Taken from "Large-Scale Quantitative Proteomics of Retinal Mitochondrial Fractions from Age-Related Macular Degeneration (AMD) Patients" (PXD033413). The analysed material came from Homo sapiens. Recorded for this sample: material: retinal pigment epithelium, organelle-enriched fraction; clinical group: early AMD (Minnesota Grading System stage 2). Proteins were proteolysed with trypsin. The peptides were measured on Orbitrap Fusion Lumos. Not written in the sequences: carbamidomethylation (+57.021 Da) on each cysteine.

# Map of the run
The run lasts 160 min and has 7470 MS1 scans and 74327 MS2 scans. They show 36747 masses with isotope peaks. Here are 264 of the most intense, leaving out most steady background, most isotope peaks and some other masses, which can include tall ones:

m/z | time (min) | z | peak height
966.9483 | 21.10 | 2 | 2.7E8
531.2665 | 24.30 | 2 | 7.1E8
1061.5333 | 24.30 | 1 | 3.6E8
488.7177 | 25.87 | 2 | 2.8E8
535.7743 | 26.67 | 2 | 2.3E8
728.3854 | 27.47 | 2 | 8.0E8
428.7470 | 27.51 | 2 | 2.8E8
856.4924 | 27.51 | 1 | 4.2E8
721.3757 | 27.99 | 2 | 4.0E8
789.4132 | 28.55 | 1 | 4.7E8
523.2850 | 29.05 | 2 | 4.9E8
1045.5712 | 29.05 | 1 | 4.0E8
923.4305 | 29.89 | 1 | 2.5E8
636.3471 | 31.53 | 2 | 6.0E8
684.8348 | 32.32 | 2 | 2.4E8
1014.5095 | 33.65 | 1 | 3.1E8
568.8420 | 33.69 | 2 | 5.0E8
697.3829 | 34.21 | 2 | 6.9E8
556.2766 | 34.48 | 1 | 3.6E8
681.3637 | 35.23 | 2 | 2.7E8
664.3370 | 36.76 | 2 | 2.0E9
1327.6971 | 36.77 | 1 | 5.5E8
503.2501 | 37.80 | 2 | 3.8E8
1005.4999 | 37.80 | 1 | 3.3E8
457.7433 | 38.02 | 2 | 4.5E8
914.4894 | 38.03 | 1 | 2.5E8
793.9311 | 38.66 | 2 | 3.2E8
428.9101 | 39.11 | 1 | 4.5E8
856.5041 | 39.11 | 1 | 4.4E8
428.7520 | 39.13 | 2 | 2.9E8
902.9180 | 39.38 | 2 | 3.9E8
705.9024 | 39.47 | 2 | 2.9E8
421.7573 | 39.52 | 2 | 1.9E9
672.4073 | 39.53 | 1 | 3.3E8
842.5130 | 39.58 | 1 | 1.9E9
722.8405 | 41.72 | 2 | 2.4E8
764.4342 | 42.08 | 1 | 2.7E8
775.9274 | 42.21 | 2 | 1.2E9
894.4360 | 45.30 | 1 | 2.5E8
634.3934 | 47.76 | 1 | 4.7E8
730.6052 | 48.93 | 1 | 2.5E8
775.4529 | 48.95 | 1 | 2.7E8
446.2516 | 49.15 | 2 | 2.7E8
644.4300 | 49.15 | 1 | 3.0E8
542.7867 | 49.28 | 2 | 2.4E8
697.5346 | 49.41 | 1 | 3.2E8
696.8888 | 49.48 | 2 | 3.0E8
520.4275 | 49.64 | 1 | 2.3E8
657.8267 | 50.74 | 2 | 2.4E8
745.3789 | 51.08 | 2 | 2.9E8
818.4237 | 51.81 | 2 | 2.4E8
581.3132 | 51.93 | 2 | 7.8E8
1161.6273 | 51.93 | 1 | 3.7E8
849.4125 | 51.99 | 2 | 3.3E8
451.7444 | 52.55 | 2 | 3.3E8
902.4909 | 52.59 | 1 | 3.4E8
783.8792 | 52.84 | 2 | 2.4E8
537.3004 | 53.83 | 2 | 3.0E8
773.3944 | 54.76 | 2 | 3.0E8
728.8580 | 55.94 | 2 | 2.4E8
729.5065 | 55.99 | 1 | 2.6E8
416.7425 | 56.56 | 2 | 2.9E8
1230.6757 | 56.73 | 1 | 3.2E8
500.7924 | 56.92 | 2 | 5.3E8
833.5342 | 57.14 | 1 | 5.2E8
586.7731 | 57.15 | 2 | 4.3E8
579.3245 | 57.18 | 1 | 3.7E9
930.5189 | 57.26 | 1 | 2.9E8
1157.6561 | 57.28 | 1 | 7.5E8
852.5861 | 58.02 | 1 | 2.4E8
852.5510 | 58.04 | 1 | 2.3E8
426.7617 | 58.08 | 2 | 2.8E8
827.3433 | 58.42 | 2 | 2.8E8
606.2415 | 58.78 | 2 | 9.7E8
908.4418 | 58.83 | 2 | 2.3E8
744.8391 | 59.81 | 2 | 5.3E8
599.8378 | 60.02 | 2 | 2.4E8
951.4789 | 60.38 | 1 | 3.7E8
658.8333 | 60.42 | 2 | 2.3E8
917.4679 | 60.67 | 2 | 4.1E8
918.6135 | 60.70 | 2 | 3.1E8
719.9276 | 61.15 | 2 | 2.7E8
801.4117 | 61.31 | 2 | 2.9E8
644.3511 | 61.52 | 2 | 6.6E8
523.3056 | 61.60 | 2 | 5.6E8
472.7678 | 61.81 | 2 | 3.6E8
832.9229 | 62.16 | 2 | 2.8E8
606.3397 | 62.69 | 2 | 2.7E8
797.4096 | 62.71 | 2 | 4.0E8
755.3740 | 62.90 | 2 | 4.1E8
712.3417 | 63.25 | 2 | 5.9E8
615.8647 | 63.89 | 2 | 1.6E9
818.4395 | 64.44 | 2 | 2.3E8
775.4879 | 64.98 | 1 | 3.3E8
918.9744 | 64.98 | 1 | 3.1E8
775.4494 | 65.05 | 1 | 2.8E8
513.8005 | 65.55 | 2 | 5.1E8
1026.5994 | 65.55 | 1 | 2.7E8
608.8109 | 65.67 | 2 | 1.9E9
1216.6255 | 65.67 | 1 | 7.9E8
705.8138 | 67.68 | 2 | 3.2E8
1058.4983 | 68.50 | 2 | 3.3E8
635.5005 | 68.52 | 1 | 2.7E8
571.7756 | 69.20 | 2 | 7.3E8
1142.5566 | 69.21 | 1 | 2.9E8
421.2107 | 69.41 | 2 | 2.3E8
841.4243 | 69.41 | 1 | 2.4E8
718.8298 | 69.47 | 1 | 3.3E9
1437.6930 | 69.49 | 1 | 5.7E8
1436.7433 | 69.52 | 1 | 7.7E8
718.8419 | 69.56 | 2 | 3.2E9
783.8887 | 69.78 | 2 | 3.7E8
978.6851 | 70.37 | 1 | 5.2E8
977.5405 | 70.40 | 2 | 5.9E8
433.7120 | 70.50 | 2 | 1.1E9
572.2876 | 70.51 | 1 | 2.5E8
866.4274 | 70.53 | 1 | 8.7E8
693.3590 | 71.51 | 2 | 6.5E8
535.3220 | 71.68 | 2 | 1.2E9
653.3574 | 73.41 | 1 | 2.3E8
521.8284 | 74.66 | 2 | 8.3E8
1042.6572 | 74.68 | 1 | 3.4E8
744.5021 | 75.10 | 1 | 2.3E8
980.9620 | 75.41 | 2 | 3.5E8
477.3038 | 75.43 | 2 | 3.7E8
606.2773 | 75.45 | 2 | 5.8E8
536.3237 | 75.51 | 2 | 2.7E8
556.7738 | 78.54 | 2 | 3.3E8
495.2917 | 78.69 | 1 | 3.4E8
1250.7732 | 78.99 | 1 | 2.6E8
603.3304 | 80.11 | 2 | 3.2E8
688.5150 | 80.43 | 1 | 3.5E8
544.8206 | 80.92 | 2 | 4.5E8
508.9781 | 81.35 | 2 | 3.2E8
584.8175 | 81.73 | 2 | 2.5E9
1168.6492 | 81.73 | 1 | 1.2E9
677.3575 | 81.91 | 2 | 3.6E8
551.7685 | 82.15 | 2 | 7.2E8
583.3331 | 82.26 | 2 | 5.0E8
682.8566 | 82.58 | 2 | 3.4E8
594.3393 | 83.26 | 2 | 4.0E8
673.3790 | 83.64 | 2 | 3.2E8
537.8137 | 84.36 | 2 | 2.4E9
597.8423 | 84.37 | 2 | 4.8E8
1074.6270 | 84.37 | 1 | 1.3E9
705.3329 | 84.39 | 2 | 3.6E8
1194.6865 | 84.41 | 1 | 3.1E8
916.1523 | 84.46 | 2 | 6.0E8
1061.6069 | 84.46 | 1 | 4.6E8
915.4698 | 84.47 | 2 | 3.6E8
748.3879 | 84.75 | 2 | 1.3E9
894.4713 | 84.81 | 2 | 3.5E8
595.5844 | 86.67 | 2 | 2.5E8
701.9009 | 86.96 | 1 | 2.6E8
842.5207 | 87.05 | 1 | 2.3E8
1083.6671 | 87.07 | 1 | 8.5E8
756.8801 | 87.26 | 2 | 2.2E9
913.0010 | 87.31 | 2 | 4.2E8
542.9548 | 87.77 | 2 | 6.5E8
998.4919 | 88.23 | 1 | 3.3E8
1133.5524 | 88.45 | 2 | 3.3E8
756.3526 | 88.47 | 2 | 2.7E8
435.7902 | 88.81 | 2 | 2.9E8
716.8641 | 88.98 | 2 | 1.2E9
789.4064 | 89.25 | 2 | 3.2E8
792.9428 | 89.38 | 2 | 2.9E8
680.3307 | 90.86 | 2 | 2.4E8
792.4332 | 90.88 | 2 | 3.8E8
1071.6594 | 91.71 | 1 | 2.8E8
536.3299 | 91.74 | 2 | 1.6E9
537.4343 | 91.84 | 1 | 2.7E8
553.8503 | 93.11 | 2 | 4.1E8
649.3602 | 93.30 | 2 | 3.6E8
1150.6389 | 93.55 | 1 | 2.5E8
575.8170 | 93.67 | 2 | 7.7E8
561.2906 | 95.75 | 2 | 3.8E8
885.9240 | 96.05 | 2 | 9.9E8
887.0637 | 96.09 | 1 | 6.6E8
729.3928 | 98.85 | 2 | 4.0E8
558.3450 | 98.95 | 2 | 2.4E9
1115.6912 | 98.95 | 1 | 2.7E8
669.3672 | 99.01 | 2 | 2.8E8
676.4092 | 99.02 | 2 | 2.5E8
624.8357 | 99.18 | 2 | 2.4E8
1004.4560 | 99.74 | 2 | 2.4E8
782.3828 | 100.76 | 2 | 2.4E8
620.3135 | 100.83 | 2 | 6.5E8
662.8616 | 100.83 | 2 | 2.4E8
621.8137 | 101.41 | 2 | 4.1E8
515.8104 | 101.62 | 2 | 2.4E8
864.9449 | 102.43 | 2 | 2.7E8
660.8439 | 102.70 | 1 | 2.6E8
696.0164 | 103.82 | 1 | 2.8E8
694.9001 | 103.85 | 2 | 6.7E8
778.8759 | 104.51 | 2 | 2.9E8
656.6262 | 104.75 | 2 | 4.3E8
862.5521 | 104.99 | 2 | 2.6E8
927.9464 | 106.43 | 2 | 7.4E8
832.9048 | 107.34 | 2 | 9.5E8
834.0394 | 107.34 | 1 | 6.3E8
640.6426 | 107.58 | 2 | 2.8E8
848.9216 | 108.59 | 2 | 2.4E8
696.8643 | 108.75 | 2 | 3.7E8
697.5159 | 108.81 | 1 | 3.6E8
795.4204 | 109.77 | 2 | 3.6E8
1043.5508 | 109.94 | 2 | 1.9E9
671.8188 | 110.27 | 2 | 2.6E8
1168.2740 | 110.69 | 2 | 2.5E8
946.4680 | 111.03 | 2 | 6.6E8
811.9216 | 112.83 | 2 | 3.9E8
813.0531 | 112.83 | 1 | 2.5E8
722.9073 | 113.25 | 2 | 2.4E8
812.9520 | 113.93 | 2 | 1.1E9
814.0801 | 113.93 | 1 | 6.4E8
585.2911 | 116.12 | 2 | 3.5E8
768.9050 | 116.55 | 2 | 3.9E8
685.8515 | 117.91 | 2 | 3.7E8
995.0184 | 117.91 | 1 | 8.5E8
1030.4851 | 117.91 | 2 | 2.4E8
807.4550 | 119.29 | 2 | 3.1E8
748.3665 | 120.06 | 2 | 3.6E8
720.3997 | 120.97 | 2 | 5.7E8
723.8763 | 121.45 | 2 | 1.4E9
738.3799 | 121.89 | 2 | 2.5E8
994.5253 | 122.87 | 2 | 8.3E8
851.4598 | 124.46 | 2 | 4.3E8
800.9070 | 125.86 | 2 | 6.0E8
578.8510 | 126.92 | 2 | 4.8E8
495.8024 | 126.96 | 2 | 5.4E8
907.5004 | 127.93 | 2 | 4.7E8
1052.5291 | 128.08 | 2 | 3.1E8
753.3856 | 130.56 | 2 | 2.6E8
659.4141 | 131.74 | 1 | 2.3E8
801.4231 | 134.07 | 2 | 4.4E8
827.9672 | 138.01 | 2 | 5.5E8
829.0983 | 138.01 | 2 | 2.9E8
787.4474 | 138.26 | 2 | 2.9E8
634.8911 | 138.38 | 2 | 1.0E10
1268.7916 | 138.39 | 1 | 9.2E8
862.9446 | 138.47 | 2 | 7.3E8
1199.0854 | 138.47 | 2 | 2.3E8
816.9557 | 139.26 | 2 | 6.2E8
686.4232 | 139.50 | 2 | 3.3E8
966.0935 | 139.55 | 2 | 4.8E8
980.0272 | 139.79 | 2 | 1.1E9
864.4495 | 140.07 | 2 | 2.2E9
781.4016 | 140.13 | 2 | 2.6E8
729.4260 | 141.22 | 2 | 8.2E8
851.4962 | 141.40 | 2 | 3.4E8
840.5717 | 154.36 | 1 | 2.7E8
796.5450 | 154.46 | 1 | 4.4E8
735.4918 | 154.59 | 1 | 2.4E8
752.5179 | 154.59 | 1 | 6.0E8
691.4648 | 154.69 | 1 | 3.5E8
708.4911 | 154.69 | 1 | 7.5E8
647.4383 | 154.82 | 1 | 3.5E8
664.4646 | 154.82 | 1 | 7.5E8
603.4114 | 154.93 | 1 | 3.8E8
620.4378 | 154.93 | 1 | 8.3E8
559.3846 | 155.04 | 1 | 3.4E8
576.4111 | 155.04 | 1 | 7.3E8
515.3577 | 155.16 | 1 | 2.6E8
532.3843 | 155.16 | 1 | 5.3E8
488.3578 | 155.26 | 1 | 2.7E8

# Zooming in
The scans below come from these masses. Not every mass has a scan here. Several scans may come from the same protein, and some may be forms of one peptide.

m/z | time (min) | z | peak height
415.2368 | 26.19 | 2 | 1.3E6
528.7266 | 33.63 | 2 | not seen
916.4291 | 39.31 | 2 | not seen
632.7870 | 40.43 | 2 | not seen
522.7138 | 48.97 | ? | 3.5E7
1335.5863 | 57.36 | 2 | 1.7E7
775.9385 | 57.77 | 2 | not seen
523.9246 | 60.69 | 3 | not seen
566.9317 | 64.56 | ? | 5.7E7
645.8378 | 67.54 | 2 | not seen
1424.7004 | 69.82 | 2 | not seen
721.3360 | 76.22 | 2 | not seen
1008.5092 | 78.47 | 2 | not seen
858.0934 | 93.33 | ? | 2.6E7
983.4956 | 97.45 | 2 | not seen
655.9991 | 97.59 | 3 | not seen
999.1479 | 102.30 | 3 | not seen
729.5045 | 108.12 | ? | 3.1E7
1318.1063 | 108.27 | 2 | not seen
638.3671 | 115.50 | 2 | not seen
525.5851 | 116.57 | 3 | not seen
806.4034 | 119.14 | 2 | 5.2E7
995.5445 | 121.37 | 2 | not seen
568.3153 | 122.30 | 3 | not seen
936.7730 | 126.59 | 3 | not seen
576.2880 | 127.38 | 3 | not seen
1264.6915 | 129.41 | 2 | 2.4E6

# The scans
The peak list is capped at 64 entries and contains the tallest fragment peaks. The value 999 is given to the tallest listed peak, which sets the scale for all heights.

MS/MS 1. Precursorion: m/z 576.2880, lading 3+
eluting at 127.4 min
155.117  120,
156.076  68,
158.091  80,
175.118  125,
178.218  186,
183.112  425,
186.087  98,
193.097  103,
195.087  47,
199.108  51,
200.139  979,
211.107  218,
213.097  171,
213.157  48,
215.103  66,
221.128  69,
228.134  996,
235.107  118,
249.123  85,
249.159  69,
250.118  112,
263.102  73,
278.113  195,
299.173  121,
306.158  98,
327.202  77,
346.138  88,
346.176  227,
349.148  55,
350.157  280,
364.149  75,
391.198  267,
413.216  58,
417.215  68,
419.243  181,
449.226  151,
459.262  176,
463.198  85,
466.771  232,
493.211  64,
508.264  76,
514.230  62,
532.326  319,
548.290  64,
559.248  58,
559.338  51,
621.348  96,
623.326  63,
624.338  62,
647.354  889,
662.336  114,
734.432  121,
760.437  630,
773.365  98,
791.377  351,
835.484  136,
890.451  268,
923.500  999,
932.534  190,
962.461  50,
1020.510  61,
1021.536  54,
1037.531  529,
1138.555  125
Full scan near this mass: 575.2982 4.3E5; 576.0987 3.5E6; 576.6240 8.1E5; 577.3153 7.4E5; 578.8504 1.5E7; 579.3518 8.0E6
Assigned peaks:
y1	156.076
y2	213.097
y3	350.157
y4	449.226
y5	548.290
y6	662.336
y7	791.377
y8	890.451
y10	1138.555
b2	228.134
b3	327.202
y2-H2O	195.087
y7-H2O	773.365
b2-NH3	211.107
a2	200.139
DFT-H2O internal	346.138
DFT internal	364.149
Likeliest peptide: NLVDFTFVENVVHGH, 99%
From: Sterol-4-alpha-carboxylate 3-dehydrogenase, decarboxylating (NSDHL, Q15738)

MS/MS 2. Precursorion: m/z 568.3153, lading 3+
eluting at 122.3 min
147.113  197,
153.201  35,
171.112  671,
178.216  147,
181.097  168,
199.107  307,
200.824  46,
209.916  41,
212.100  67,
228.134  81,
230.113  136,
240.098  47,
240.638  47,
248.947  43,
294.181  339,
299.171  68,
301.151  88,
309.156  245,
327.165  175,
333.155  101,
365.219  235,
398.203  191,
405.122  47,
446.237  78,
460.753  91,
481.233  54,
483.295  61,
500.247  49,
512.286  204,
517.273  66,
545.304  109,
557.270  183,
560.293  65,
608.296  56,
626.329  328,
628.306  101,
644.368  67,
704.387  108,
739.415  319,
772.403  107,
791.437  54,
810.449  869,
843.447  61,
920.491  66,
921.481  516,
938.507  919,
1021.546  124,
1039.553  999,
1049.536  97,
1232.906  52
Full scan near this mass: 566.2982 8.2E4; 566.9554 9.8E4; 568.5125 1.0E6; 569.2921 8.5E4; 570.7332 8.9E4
Assigned peaks:
y1	147.113
y4++	228.134
y5	512.286
b2	171.112
b8	810.449
b10	938.507
b10-H2O	920.491
b10-NH3	921.481
b10-H2O++	460.753
NPP internal	309.156
Likeliest peptide: AVSDRLAPGAPRGNPPK, 90%
From: Protein L-Myc (MYCL, P12524)

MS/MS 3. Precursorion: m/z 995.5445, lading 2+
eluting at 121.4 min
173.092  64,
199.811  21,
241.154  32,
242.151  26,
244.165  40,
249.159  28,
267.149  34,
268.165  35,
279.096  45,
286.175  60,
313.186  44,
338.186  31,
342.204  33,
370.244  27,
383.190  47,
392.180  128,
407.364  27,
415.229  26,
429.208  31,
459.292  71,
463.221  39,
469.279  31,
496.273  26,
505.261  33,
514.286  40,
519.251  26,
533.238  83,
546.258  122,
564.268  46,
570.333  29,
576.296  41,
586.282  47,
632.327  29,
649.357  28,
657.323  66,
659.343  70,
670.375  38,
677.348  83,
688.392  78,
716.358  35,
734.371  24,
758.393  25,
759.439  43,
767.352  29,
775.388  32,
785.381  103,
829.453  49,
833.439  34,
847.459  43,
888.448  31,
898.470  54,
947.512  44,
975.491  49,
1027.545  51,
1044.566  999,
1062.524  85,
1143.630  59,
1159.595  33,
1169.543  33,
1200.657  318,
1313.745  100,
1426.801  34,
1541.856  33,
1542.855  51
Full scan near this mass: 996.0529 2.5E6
Assigned peaks:
y4	459.292
y6	688.392
y7	759.439
y9	947.512
y10	1044.566
y11	1143.630
y12	1200.657
y13	1313.745
y14	1426.801
y15	1541.856
b2	173.092
b3	286.175
b5	564.268
b6	677.348
b8	847.459
y3-H2O	370.244
y5-NH3	570.333
y10-NH3	1027.545
b3-H2O	268.165
b5-H2O	546.258
b6-H2O	659.343
b8-H2O	829.453
a6	649.357
QI internal	242.151
YD internal	279.096
AQI internal	313.186
DLL internal	342.204
LYD internal	392.180
TQAQ internal	429.208
ALYD internal	463.221
PSTATQ internal	586.282
y15 iso1	1542.855
Likeliest peptide: TALYDLLGVPSTATQAQIK, 99%
From: DnaJ homolog subfamily C member 30, mitochondrial (DNAJC30, Q96LL9)

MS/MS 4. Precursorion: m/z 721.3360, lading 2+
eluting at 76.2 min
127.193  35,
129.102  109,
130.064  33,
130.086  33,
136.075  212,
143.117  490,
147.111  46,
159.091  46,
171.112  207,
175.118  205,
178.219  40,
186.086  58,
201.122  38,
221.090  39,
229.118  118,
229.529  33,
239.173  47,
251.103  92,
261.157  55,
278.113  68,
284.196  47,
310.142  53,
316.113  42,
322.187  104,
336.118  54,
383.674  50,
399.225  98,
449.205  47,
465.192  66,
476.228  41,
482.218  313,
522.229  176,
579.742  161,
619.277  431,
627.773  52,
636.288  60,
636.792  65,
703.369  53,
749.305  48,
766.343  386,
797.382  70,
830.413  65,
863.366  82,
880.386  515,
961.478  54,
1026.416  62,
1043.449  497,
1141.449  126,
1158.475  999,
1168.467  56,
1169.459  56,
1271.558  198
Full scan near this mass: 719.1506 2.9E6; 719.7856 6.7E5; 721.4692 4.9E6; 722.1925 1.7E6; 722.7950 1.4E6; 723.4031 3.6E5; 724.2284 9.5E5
Assigned peaks:
y1	175.118
y2	322.187
y3	482.218
y4	619.277
y5	766.343
y5++	383.674
y6	880.386
y7	1043.449
y7++	522.229
y8	1158.475
y8++	579.742
y9	1271.558
y9++	636.288
b2	171.112
b3	284.196
b4	399.225
y3-NH3	465.192
y6-NH3	863.366
y7-NH3	1026.416
y8-NH3	1141.449
y9-NH3++	627.773
a2	143.117
ID-CO internal	201.122
ID internal	229.118
YN internal	278.113
imm. Y	136.075
y9++ iso1	636.792
Likeliest peptide: GLIDYNFHCFR, 99%
From: Ras-related GTP-binding protein C (RRAGC, Q9HB90) (or a close relative)

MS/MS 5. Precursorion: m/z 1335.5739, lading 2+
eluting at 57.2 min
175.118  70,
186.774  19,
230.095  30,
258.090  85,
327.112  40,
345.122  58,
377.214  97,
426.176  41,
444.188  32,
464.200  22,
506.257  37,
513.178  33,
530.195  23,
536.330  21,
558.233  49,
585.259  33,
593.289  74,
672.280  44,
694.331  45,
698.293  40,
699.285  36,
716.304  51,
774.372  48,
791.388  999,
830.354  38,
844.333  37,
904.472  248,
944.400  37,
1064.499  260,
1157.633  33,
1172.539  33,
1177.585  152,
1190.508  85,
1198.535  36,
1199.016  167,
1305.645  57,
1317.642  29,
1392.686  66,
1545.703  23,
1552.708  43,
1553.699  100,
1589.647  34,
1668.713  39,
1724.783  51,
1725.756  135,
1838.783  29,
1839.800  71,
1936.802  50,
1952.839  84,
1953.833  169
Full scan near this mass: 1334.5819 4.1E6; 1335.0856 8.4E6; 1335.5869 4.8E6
Assigned peaks: -
Likeliest peptide: none found
A peptide near this m/z would explain some peaks: GTNPCSVNNGDCSQLCLPTSETTR, 2+, precursor 1334.57. Ions: y1 175.118, y3 377.214, y4 506.257, y5 593.289, b7 716.304, y7 791.388, y8 904.472, y9 1064.499, y10 1177.585, y11 1305.645, y12 1392.686, y13 1552.708, y17 1952.839

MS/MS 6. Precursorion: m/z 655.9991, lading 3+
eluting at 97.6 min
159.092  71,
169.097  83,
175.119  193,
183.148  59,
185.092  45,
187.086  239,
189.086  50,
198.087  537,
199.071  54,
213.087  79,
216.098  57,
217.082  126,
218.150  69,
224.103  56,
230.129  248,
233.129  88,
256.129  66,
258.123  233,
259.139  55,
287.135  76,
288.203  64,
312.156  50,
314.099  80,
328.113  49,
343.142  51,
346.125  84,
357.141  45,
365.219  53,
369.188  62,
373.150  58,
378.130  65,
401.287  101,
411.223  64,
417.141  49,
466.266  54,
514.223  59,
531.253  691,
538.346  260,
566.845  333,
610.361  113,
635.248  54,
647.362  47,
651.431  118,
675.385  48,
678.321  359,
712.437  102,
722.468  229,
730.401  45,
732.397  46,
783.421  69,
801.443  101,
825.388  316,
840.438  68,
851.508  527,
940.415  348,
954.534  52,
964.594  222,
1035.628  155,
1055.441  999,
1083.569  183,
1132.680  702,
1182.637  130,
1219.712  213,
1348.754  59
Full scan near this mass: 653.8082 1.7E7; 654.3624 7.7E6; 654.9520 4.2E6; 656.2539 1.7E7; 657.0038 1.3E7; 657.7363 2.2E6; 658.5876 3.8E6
Assigned peaks:
y1	175.119
y2	288.203
y3	401.287
y4	538.346
y5	651.431
y6	722.468
y7	851.508
y8	964.594
y9	1035.628
y10	1132.680
y10++	566.845
y11	1219.712
y11++	610.361
y12	1348.754
y15++	840.438
b3	216.098
b4	287.135
y13-H2O++	730.401
b3-H2O	198.087
a4	259.139
PA internal	169.097
SP internal	185.092
SE-CO internal	189.086
SE-H2O internal	199.071
SE internal	217.082
SPA internal	256.129
SEE-H2O internal	328.113
SEE internal	346.125
PAIE internal	411.223
Likeliest peptide: GSAADSEESPAIEAIHLLR, 99%
From: Delta-aminolevulinic acid dehydratase (ALAD, P13716)
Likely also present: AWDDFFPGSDR, 2+, precursor 656.78. Ions: b2 258.123, b3 373.150, y5 531.253, b5 635.248, y6 678.321, y7 825.388, y8 940.415, y9 1055.441

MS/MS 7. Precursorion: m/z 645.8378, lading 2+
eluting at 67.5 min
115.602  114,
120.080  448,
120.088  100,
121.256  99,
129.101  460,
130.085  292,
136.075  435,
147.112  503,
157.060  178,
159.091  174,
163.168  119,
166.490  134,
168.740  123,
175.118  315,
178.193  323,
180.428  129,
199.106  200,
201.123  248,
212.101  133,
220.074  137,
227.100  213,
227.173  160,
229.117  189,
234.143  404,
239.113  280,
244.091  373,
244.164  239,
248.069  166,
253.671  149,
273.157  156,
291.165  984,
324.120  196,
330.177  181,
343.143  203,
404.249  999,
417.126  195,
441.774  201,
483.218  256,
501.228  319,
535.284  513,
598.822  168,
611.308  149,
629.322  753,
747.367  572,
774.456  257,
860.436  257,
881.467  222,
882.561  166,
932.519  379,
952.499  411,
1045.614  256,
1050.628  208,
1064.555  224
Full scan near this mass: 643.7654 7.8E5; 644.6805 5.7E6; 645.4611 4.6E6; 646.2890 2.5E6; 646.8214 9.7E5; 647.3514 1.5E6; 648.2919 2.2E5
Assigned peaks: -
Likeliest peptide: no reliable match

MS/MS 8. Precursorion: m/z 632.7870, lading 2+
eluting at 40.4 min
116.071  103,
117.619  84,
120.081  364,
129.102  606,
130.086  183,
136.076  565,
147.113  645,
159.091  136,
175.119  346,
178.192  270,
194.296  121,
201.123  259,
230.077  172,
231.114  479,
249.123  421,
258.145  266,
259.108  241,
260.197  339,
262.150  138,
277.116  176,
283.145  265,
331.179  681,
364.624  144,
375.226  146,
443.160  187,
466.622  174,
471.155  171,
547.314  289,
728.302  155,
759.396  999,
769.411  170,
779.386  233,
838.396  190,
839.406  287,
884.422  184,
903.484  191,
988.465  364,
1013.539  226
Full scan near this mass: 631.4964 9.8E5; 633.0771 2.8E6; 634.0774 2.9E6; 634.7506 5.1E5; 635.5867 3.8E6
Assigned peaks:
y1	147.113
y2	260.197
y3	375.226
y5	547.314
y7	759.396
y9	988.465
b2	277.116
y1-H2O	129.102
y1-NH3	130.086
b2-H2O	259.108
a2	249.123
imm. F	120.081
Likeliest peptide: EFDNPDTADLK, 99%
From: RCC1 and BTB domain-containing protein 2 (RCBTB2, O95199)

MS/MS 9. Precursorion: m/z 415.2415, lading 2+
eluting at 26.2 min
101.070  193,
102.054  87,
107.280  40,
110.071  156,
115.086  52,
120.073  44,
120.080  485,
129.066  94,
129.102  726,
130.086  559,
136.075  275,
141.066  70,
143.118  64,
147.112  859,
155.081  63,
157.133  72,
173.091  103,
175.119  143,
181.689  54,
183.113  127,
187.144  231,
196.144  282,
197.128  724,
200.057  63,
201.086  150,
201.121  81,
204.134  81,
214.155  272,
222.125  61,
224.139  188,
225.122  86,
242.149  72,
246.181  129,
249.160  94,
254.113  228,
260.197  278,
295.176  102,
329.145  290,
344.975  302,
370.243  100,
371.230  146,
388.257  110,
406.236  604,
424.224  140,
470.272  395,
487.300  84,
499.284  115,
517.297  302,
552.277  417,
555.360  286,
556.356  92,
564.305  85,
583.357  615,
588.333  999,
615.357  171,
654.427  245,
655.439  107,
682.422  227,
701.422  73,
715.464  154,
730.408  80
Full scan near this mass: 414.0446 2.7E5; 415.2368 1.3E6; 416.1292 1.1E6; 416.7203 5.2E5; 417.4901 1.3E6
Assigned peaks:
y1	147.112
y2	260.197
y3	388.257
y4	517.297
y5	588.333
y6	701.422
b2	242.149
y1-H2O	129.102
y1-NH3	130.086
y3-H2O	370.243
y3-NH3	371.230
y4-H2O	499.284
b2-H2O	224.139
b2-NH3	225.122
b3-H2O	295.176
b4-H2O	424.224
b5-H2O	552.277
a1	101.070
a2	214.155
prec-H2O++	406.236
AE-CO internal	173.091
AE internal	201.086
AEQ internal	329.145
imm. E	102.054
Likeliest peptide: QLAEQIK, 99%
From: Protein sel-1 homolog 3 (SEL1L3, Q68CR1)

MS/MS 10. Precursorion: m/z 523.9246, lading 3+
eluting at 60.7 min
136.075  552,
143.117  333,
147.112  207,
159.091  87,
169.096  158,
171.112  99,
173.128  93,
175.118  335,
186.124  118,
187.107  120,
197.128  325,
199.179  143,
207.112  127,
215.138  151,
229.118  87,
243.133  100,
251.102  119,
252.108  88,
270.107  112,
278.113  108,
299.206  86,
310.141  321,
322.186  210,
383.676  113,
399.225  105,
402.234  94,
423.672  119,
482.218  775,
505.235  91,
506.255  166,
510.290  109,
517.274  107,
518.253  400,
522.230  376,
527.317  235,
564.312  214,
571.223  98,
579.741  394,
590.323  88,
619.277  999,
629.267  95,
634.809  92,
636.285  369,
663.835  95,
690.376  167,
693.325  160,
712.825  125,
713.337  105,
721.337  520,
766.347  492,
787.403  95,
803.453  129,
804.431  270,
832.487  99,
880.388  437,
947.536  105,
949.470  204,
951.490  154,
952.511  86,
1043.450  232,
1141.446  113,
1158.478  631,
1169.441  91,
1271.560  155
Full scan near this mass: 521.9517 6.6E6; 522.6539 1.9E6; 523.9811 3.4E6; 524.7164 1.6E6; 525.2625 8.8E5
Relative to scan 4, the neutral mass is about 128.09 Da heavier. The peaks in common include that scan's y5++, y6, y7, y7++, y8, y8++, y9 and y9++. Moved by the same mass: that scan's b2 to 299.206 (b3 here), b4 to 527.317 (b5 here).
Assigned peaks:
y1	175.118
y2	322.186
y3	482.218
y4	619.277
y4++	310.141
y5	766.347
y5++	383.676
y6	880.388
y7	1043.450
y7++	522.230
y8	1158.478
y8++	579.741
y9	1271.560
y9++	636.285
y11++	721.337
b2	186.124
b3	299.206
b5	527.317
b6	690.376
b7	804.431
b8	951.490
y8-NH3	1141.446
y8-NH3++	571.223
y11-NH3++	712.825
b2-NH3	169.096
b5-NH3	510.290
b7-NH3	787.403
prec-NH3+++	518.253
GL-CO internal	143.117
GL internal	171.112
ID internal	229.118
YN internal	278.113
GLID internal	399.225
imm. Y	136.075
Likeliest peptide: KGLIDYNFHCFR, 99%
From: Ras-related GTP-binding protein C (RRAGC, Q9HB90) (or a close relative)

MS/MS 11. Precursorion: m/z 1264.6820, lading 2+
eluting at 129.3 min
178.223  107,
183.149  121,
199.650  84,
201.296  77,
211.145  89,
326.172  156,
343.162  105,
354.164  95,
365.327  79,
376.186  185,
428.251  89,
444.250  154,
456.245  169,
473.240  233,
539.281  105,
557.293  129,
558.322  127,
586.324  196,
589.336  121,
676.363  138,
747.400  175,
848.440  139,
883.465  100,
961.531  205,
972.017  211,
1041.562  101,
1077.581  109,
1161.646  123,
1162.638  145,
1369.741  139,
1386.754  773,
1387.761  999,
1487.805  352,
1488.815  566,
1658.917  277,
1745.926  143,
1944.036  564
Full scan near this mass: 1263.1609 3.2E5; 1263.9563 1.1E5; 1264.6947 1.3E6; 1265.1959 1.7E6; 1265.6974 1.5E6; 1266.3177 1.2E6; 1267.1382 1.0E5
Assigned peaks:
y6	589.336
y7	676.363
y8	747.400
y9	848.440
y10	961.531
y12	1161.646
y15	1386.754
y16	1487.805
y21++	972.017
b3	376.186
b4	473.240
b5	586.324
b10	1041.562
y15-NH3	1369.741
PL-CO internal	183.149
PL internal	211.145
LDP internal	326.172
PTSG internal	343.162
PTSGI internal	456.245
PTSGIT internal	557.293
y15 iso1	1387.761
y16 iso1	1488.815
Likeliest peptide: FLDPLPTSGITPGATVLTASGQTVGK, 90%
From: Iron-sulfur cluster assembly factor IBA57, mitochondrial (IBA57, Q5T440)

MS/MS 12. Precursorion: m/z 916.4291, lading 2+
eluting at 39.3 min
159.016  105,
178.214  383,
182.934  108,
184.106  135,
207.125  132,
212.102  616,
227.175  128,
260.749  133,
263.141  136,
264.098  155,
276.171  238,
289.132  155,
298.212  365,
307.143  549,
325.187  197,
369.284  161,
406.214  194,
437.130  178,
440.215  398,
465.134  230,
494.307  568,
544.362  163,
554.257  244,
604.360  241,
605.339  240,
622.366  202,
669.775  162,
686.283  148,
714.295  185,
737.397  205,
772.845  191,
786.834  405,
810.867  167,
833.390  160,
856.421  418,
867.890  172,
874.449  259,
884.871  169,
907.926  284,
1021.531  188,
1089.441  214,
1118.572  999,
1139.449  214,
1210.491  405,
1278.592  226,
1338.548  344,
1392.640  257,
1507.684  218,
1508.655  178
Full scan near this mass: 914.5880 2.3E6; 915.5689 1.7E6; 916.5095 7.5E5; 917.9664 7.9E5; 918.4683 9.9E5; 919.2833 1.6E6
Assigned peaks:
y4	494.307
y5	622.366
y6	737.397
y7	874.449
y8	1021.531
y9	1118.572
y10	1278.592
y11	1392.640
y12	1507.684
y13++	810.867
y14++	867.890
b2	212.102
b3	325.187
b4	440.215
b5	554.257
b6	714.295
b10	1210.491
b11	1338.548
b11++	669.775
b13++	786.834
y5-NH3	605.339
a2	184.106
prec-NH3++	907.926
Likeliest peptide: PNLDNCPFHDQPHLK, 99%
From: Cystatin-C (CST3, P01034)

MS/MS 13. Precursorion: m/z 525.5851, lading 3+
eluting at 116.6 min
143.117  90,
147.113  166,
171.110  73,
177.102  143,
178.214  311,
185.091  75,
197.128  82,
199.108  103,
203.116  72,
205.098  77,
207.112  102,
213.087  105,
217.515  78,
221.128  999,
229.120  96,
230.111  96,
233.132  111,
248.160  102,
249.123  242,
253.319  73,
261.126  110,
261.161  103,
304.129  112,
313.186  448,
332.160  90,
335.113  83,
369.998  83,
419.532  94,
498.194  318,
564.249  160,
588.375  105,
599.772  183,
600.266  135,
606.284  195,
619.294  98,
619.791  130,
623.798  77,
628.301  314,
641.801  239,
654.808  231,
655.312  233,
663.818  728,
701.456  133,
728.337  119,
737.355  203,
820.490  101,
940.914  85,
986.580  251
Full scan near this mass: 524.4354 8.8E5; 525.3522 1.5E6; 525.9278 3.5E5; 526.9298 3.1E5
Assigned peaks: -
Likeliest peptide: unknown

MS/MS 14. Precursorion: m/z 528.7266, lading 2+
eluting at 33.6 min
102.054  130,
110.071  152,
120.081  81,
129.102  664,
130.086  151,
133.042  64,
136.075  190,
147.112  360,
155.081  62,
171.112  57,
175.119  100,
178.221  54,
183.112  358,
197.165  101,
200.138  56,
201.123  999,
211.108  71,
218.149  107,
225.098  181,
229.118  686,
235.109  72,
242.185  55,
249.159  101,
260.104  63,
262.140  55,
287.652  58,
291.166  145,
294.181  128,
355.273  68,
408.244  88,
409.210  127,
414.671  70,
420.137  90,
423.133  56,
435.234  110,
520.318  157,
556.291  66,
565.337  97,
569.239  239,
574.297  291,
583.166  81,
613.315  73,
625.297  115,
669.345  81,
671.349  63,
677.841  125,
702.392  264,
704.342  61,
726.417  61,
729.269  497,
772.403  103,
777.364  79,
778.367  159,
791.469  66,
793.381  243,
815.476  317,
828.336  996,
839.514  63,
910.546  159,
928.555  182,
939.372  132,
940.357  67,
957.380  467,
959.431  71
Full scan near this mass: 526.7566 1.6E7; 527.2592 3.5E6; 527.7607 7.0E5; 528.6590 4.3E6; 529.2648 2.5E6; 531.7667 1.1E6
Assigned peaks:
y1	147.112
y2	262.140
y3	409.210
y4	569.239
y5	729.269
y6	828.336
y6++	414.671
y7	957.380
b2	229.118
y1-H2O	129.102
y1-NH3	130.086
y7-H2O	939.372
y7-NH3	940.357
b2-H2O	211.108
a2	201.123
VC internal	260.104
VCC internal	420.137
CFD internal	423.133
CCFD internal	583.166
imm. E	102.054
imm. F	120.081
imm. C(cam)	133.042
Likeliest peptide: VEVCCFDK, 99%
From: Endoplasmic reticulum transmembrane helix translocase (ATP13A1, Q9HD20)
Likely also present: KLLHSFLAK, 2+, precursor 528.83. Ions: y2 218.149, b2 242.185, y5 565.337, y6 702.392, y7 815.476, b7 839.514, b8 910.546, y8 928.555

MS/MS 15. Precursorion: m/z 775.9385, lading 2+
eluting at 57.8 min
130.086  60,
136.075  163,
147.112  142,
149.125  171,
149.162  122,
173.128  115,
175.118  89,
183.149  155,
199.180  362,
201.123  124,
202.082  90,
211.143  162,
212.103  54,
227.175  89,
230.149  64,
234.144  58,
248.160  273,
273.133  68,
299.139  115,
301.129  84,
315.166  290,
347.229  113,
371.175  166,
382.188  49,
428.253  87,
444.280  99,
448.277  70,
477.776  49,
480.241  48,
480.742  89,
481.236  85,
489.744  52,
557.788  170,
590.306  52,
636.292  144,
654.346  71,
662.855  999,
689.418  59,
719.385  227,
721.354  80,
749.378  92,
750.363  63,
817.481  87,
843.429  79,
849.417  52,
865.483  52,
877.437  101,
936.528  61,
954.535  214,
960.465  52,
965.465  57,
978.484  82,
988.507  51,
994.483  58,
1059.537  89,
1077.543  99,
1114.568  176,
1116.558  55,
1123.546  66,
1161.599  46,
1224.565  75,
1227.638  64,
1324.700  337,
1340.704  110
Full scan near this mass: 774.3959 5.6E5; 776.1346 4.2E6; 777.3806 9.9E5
Assigned peaks:
y1	147.112
y2	248.160
y3	347.229
y4	448.277
y6	689.418
y7	817.481
y8	954.535
y8++	477.776
y9	1114.568
y9++	557.788
y10	1227.638
y11	1324.700
y11++	662.855
b2	227.175
y1-NH3	130.086
y2-H2O	230.149
y8-H2O	936.528
y11-NH3++	654.346
a2	199.180
TV-CO internal	173.128
IP-CO internal	183.149
TV internal	201.123
IP internal	211.143
PLC internal	371.175
PLCHQ internal	636.292
PLCHQL internal	749.378
Likeliest peptide: LIPLCHQLQTVTK, 99%
From: Alpha-catulin (CTNNAL1, Q9UBT7)

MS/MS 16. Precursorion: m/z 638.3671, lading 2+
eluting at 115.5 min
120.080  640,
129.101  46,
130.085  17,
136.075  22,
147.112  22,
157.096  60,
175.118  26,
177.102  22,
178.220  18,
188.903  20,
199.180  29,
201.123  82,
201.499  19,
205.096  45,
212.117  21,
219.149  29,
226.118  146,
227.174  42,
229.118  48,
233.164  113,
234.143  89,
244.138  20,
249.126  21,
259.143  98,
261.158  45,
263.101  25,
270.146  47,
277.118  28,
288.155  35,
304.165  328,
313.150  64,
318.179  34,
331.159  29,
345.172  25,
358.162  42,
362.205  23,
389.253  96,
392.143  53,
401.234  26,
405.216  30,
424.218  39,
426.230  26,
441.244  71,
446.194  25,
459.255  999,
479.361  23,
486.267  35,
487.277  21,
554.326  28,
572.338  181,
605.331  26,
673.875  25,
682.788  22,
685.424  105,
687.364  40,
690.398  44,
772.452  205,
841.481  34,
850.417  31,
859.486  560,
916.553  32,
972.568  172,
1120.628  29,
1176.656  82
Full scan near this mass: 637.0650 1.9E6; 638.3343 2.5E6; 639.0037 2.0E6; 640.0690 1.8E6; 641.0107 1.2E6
Assigned peaks:
y1	147.112
y2	234.143
y3	362.205
y4	459.255
y5	572.338
y6	685.424
y7	772.452
y8	859.486
y9	972.568
y11	1176.656
b2	157.096
b3	304.165
y1-NH3	130.085
y3-NH3	345.172
y4-H2O	441.244
y5-H2O	554.326
y8-H2O	841.481
b5-H2O	486.267
a2	129.101
GF-CO internal	177.102
LL-CO internal	199.180
LS internal	201.123
GF internal	205.096
PQ internal	226.118
LL internal	227.174
FL-CO internal	233.164
FL internal	261.158
LSS-H2O internal	270.146
LSS internal	288.155
PQS internal	313.150
GFL internal	318.179
LPQS internal	426.230
imm. F	120.080
Likeliest peptide: VGFLSSLLPQSK, 99%
From: WD repeat-containing protein 91 (WDR91, A4D1P6)

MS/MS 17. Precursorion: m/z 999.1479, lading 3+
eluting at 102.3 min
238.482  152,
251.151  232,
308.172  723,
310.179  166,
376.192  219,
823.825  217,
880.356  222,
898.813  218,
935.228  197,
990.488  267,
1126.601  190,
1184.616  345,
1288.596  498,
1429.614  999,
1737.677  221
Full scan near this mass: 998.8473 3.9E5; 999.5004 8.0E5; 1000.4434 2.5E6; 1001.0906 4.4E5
Assigned peaks:
y3	376.192
y7	880.356
y12	1429.614
b3	308.172
HL internal	251.151
Likeliest peptide: AVHLFVDSLVNQDKPSFAFQCTDSNR, 60%; or other, 40%
From: Endothelial lipase (LIPG, Q9Y5X9), if the peptide is right

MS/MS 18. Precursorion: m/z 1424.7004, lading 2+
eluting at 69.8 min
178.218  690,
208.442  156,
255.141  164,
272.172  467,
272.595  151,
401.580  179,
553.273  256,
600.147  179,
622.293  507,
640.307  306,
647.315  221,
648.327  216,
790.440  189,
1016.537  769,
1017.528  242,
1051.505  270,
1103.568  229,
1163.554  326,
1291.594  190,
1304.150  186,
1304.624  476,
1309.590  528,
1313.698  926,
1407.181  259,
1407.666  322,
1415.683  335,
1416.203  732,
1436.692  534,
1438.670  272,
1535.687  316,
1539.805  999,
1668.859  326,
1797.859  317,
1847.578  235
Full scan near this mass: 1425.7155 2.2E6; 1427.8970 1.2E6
Assigned peaks:
y2	272.172
y6	790.440
y8	1016.537
y9	1103.568
y11	1313.698
y13	1539.805
y14	1668.859
y15	1797.859
y23++	1304.150
b5	553.273
b6	640.307
b10	1051.505
b12	1309.590
b14	1535.687
y2-NH3	255.141
b6-H2O	622.293
b11-NH3	1163.554
b12-H2O	1291.594
prec-H2O++	1415.683
prec-NH3++	1416.203
Likeliest peptide: LQSHSSPEGKEEPEPLSPELEYIPR, 90%
From: Isoform 2 of Probable thioesterase PNKD (PNKD, Q8N490-2) (or a close relative)

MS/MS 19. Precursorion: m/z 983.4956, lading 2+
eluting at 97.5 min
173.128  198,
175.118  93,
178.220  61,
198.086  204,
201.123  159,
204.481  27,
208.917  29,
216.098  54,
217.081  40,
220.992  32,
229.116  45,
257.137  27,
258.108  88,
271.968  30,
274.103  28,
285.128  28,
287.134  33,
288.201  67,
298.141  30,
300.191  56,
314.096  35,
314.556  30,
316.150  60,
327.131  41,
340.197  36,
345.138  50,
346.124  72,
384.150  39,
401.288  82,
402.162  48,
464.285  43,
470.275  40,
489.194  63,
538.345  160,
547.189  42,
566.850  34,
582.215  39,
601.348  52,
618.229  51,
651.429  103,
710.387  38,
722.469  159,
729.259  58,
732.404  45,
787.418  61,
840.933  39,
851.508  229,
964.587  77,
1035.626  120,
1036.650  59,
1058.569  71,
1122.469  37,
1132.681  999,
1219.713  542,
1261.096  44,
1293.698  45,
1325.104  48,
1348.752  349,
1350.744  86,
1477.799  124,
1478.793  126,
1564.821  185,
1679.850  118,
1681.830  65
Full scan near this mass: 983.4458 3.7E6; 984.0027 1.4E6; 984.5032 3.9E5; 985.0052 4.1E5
Same neutral mass as scan 6, at another charge and at about the same time. Shared peaks include scan 6's y6, y7, y8, y9, y10, y10++, y11 and y12.
Assigned peaks:
y1	175.118
y2	288.201
y3	401.288
y4	538.345
y5	651.429
y6	722.469
y7	851.508
y8	964.587
y9	1035.626
y10	1132.681
y10++	566.850
y11	1219.713
y12	1348.752
y13	1477.799
y14	1564.821
y15	1679.850
b3	216.098
b4	287.134
b5	402.162
b6	489.194
b7	618.229
y11-H2O++	601.348
b3-H2O	198.086
b5-H2O	384.150
b8-H2O	729.259
SE internal	217.081
AAD internal	258.108
ADS internal	274.103
SAAD internal	345.138
SEE internal	346.124
y13 iso1	1478.793
Likeliest peptide: GSAADSEESPAIEAIHLLR, 99%
From: Delta-aminolevulinic acid dehydratase (ALAD, P13716)

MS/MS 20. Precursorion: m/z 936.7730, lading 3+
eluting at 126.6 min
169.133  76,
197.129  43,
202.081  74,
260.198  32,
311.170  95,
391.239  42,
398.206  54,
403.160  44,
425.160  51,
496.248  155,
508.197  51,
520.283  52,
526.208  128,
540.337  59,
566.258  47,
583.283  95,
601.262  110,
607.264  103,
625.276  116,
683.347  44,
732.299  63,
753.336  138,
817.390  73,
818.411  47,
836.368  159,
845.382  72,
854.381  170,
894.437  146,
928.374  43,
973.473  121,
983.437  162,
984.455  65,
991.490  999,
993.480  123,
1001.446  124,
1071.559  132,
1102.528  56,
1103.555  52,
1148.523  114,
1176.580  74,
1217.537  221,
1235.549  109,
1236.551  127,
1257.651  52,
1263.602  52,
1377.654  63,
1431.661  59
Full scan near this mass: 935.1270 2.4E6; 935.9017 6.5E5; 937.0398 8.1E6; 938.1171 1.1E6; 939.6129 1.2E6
Assigned peaks:
y2	260.198
y3	391.239
y4	520.283
y5	683.347
y7	894.437
y8	991.490
y8++	496.248
y10	1176.580
y11	1263.602
y12	1377.654
b3	425.160
b4	526.208
b5	625.276
b6	753.336
b7	854.381
b8	1001.446
b9	1148.523
b10	1235.549
b12	1431.661
b15++	845.382
y8-H2O	973.473
y9-NH3	1102.528
b4-H2O	508.197
b5-H2O	607.264
b7-H2O	836.368
b8-H2O	983.437
b9-NH3++	566.258
b10-H2O	1217.537
PV-CO internal	169.133
PV internal	197.129
NS internal	202.081
PVN internal	311.170
SPVN internal	398.206
PVNSGQ internal	583.283
PPNYE internal	601.262
PPNYEM internal	732.299
b10 iso1	1236.551
Likeliest peptide: [Acetyl]-MNHTVQTFFSPVNSGQPPNYEMLK, 99%
From: Interferon-induced transmembrane protein 3 (IFITM3, Q01628) (or a close relative)

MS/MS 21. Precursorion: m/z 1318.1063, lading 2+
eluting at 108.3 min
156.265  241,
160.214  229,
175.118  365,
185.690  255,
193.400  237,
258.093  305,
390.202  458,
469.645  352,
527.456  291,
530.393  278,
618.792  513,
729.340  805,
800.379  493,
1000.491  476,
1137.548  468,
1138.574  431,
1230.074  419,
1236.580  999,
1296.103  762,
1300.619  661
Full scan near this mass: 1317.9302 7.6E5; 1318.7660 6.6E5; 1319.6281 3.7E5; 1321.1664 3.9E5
Assigned peaks:
y1	175.118
y5	729.340
y6	800.379
y8	1000.491
y9	1137.548
y10	1300.619
b3	390.202
Likeliest peptide: FEIWDTAGQ[Deamidated]ERYHSLAPMYYR picked at isotope +1, 85%; or other, 15%
From: Ras-related protein Rab-5C (RAB5C, P51148) (or a close relative)

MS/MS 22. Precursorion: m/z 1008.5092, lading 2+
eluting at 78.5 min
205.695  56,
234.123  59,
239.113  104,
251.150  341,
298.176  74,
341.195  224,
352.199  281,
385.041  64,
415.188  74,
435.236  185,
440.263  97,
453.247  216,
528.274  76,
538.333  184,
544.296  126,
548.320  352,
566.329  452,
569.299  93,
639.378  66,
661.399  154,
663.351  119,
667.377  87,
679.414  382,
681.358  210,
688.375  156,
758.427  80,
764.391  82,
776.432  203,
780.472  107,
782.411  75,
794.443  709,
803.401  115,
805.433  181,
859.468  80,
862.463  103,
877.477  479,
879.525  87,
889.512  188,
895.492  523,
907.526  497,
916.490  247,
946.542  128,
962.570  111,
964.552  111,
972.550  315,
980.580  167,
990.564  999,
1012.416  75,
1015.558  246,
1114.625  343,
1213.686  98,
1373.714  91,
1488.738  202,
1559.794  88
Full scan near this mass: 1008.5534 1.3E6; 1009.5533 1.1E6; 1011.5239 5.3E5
Assigned peaks:
y6	688.375
y7	803.401
y8	916.490
y9	1015.558
y10	1114.625
y11	1213.686
y12	1373.714
y13	1488.738
y14	1559.794
b5	528.274
Likeliest peptide: LTQNADCVVVLDNTALNR, 99%
From: Tubulin gamma-1 chain (TUBG1, P23258) (or a close relative)

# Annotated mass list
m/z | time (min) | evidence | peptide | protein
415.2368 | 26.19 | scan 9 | QLAEQIK | SEL1L3
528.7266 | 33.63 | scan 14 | VEVCCFDK | ATP13A1
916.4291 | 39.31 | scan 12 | PNLDNCPFHDQPHLK | CST3
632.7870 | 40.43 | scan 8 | EFDNPDTADLK | RCBTB2
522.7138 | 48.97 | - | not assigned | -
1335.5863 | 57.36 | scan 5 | not assigned | -
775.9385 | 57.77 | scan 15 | LIPLCHQLQTVTK | CTNNAL1
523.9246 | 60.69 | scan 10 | KGLIDYNFHCFR | RRAGC (or a close relative)
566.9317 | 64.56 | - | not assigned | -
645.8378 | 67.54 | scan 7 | not assigned | -
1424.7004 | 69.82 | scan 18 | LQSHSSPEGKEEPEPLSPELEYIPR | PNKD (or a close relative)
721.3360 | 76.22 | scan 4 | GLIDYNFHCFR | RRAGC (or a close relative)
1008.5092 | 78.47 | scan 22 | LTQNADCVVVLDNTALNR | TUBG1 (or a close relative)
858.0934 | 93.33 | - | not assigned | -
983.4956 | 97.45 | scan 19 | GSAADSEESPAIEAIHLLR | ALAD
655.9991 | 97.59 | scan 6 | GSAADSEESPAIEAIHLLR | ALAD
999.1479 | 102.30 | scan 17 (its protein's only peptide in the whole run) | AVHLFVDSLVNQDKPSFAFQCTDSNR (uncertain) | LIPG, if the peptide is right (rests on one peptide)
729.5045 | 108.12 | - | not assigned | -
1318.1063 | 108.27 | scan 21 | FEIWDTAGQ[Deamidated]ERYHSLAPMYYR picked at isotope +1 | RAB5C (or a close relative)
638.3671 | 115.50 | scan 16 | VGFLSSLLPQSK | WDR91
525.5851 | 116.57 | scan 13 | not assigned | -
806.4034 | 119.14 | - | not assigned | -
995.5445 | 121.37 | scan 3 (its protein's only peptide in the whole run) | TALYDLLGVPSTATQAQIK | DNAJC30 (rests on one peptide)
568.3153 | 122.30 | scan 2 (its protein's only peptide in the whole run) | AVSDRLAPGAPRGNPPK | MYCL (rests on one peptide)
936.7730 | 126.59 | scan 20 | [Acetyl]-MNHTVQTFFSPVNSGQPPNYEMLK | IFITM3 (or a close relative)
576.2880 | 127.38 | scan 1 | NLVDFTFVENVVHGH | NSDHL
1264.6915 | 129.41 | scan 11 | FLDPLPTSGITPGATVLTASGQTVGK | IBA57

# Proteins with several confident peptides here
- Scans 4 and 10: 2 peptides of Ras-related GTP-binding protein C (RRAGC, Q9HB90). These scans cover residues 349-360 of its 399 residues. Each could also come from a close relative.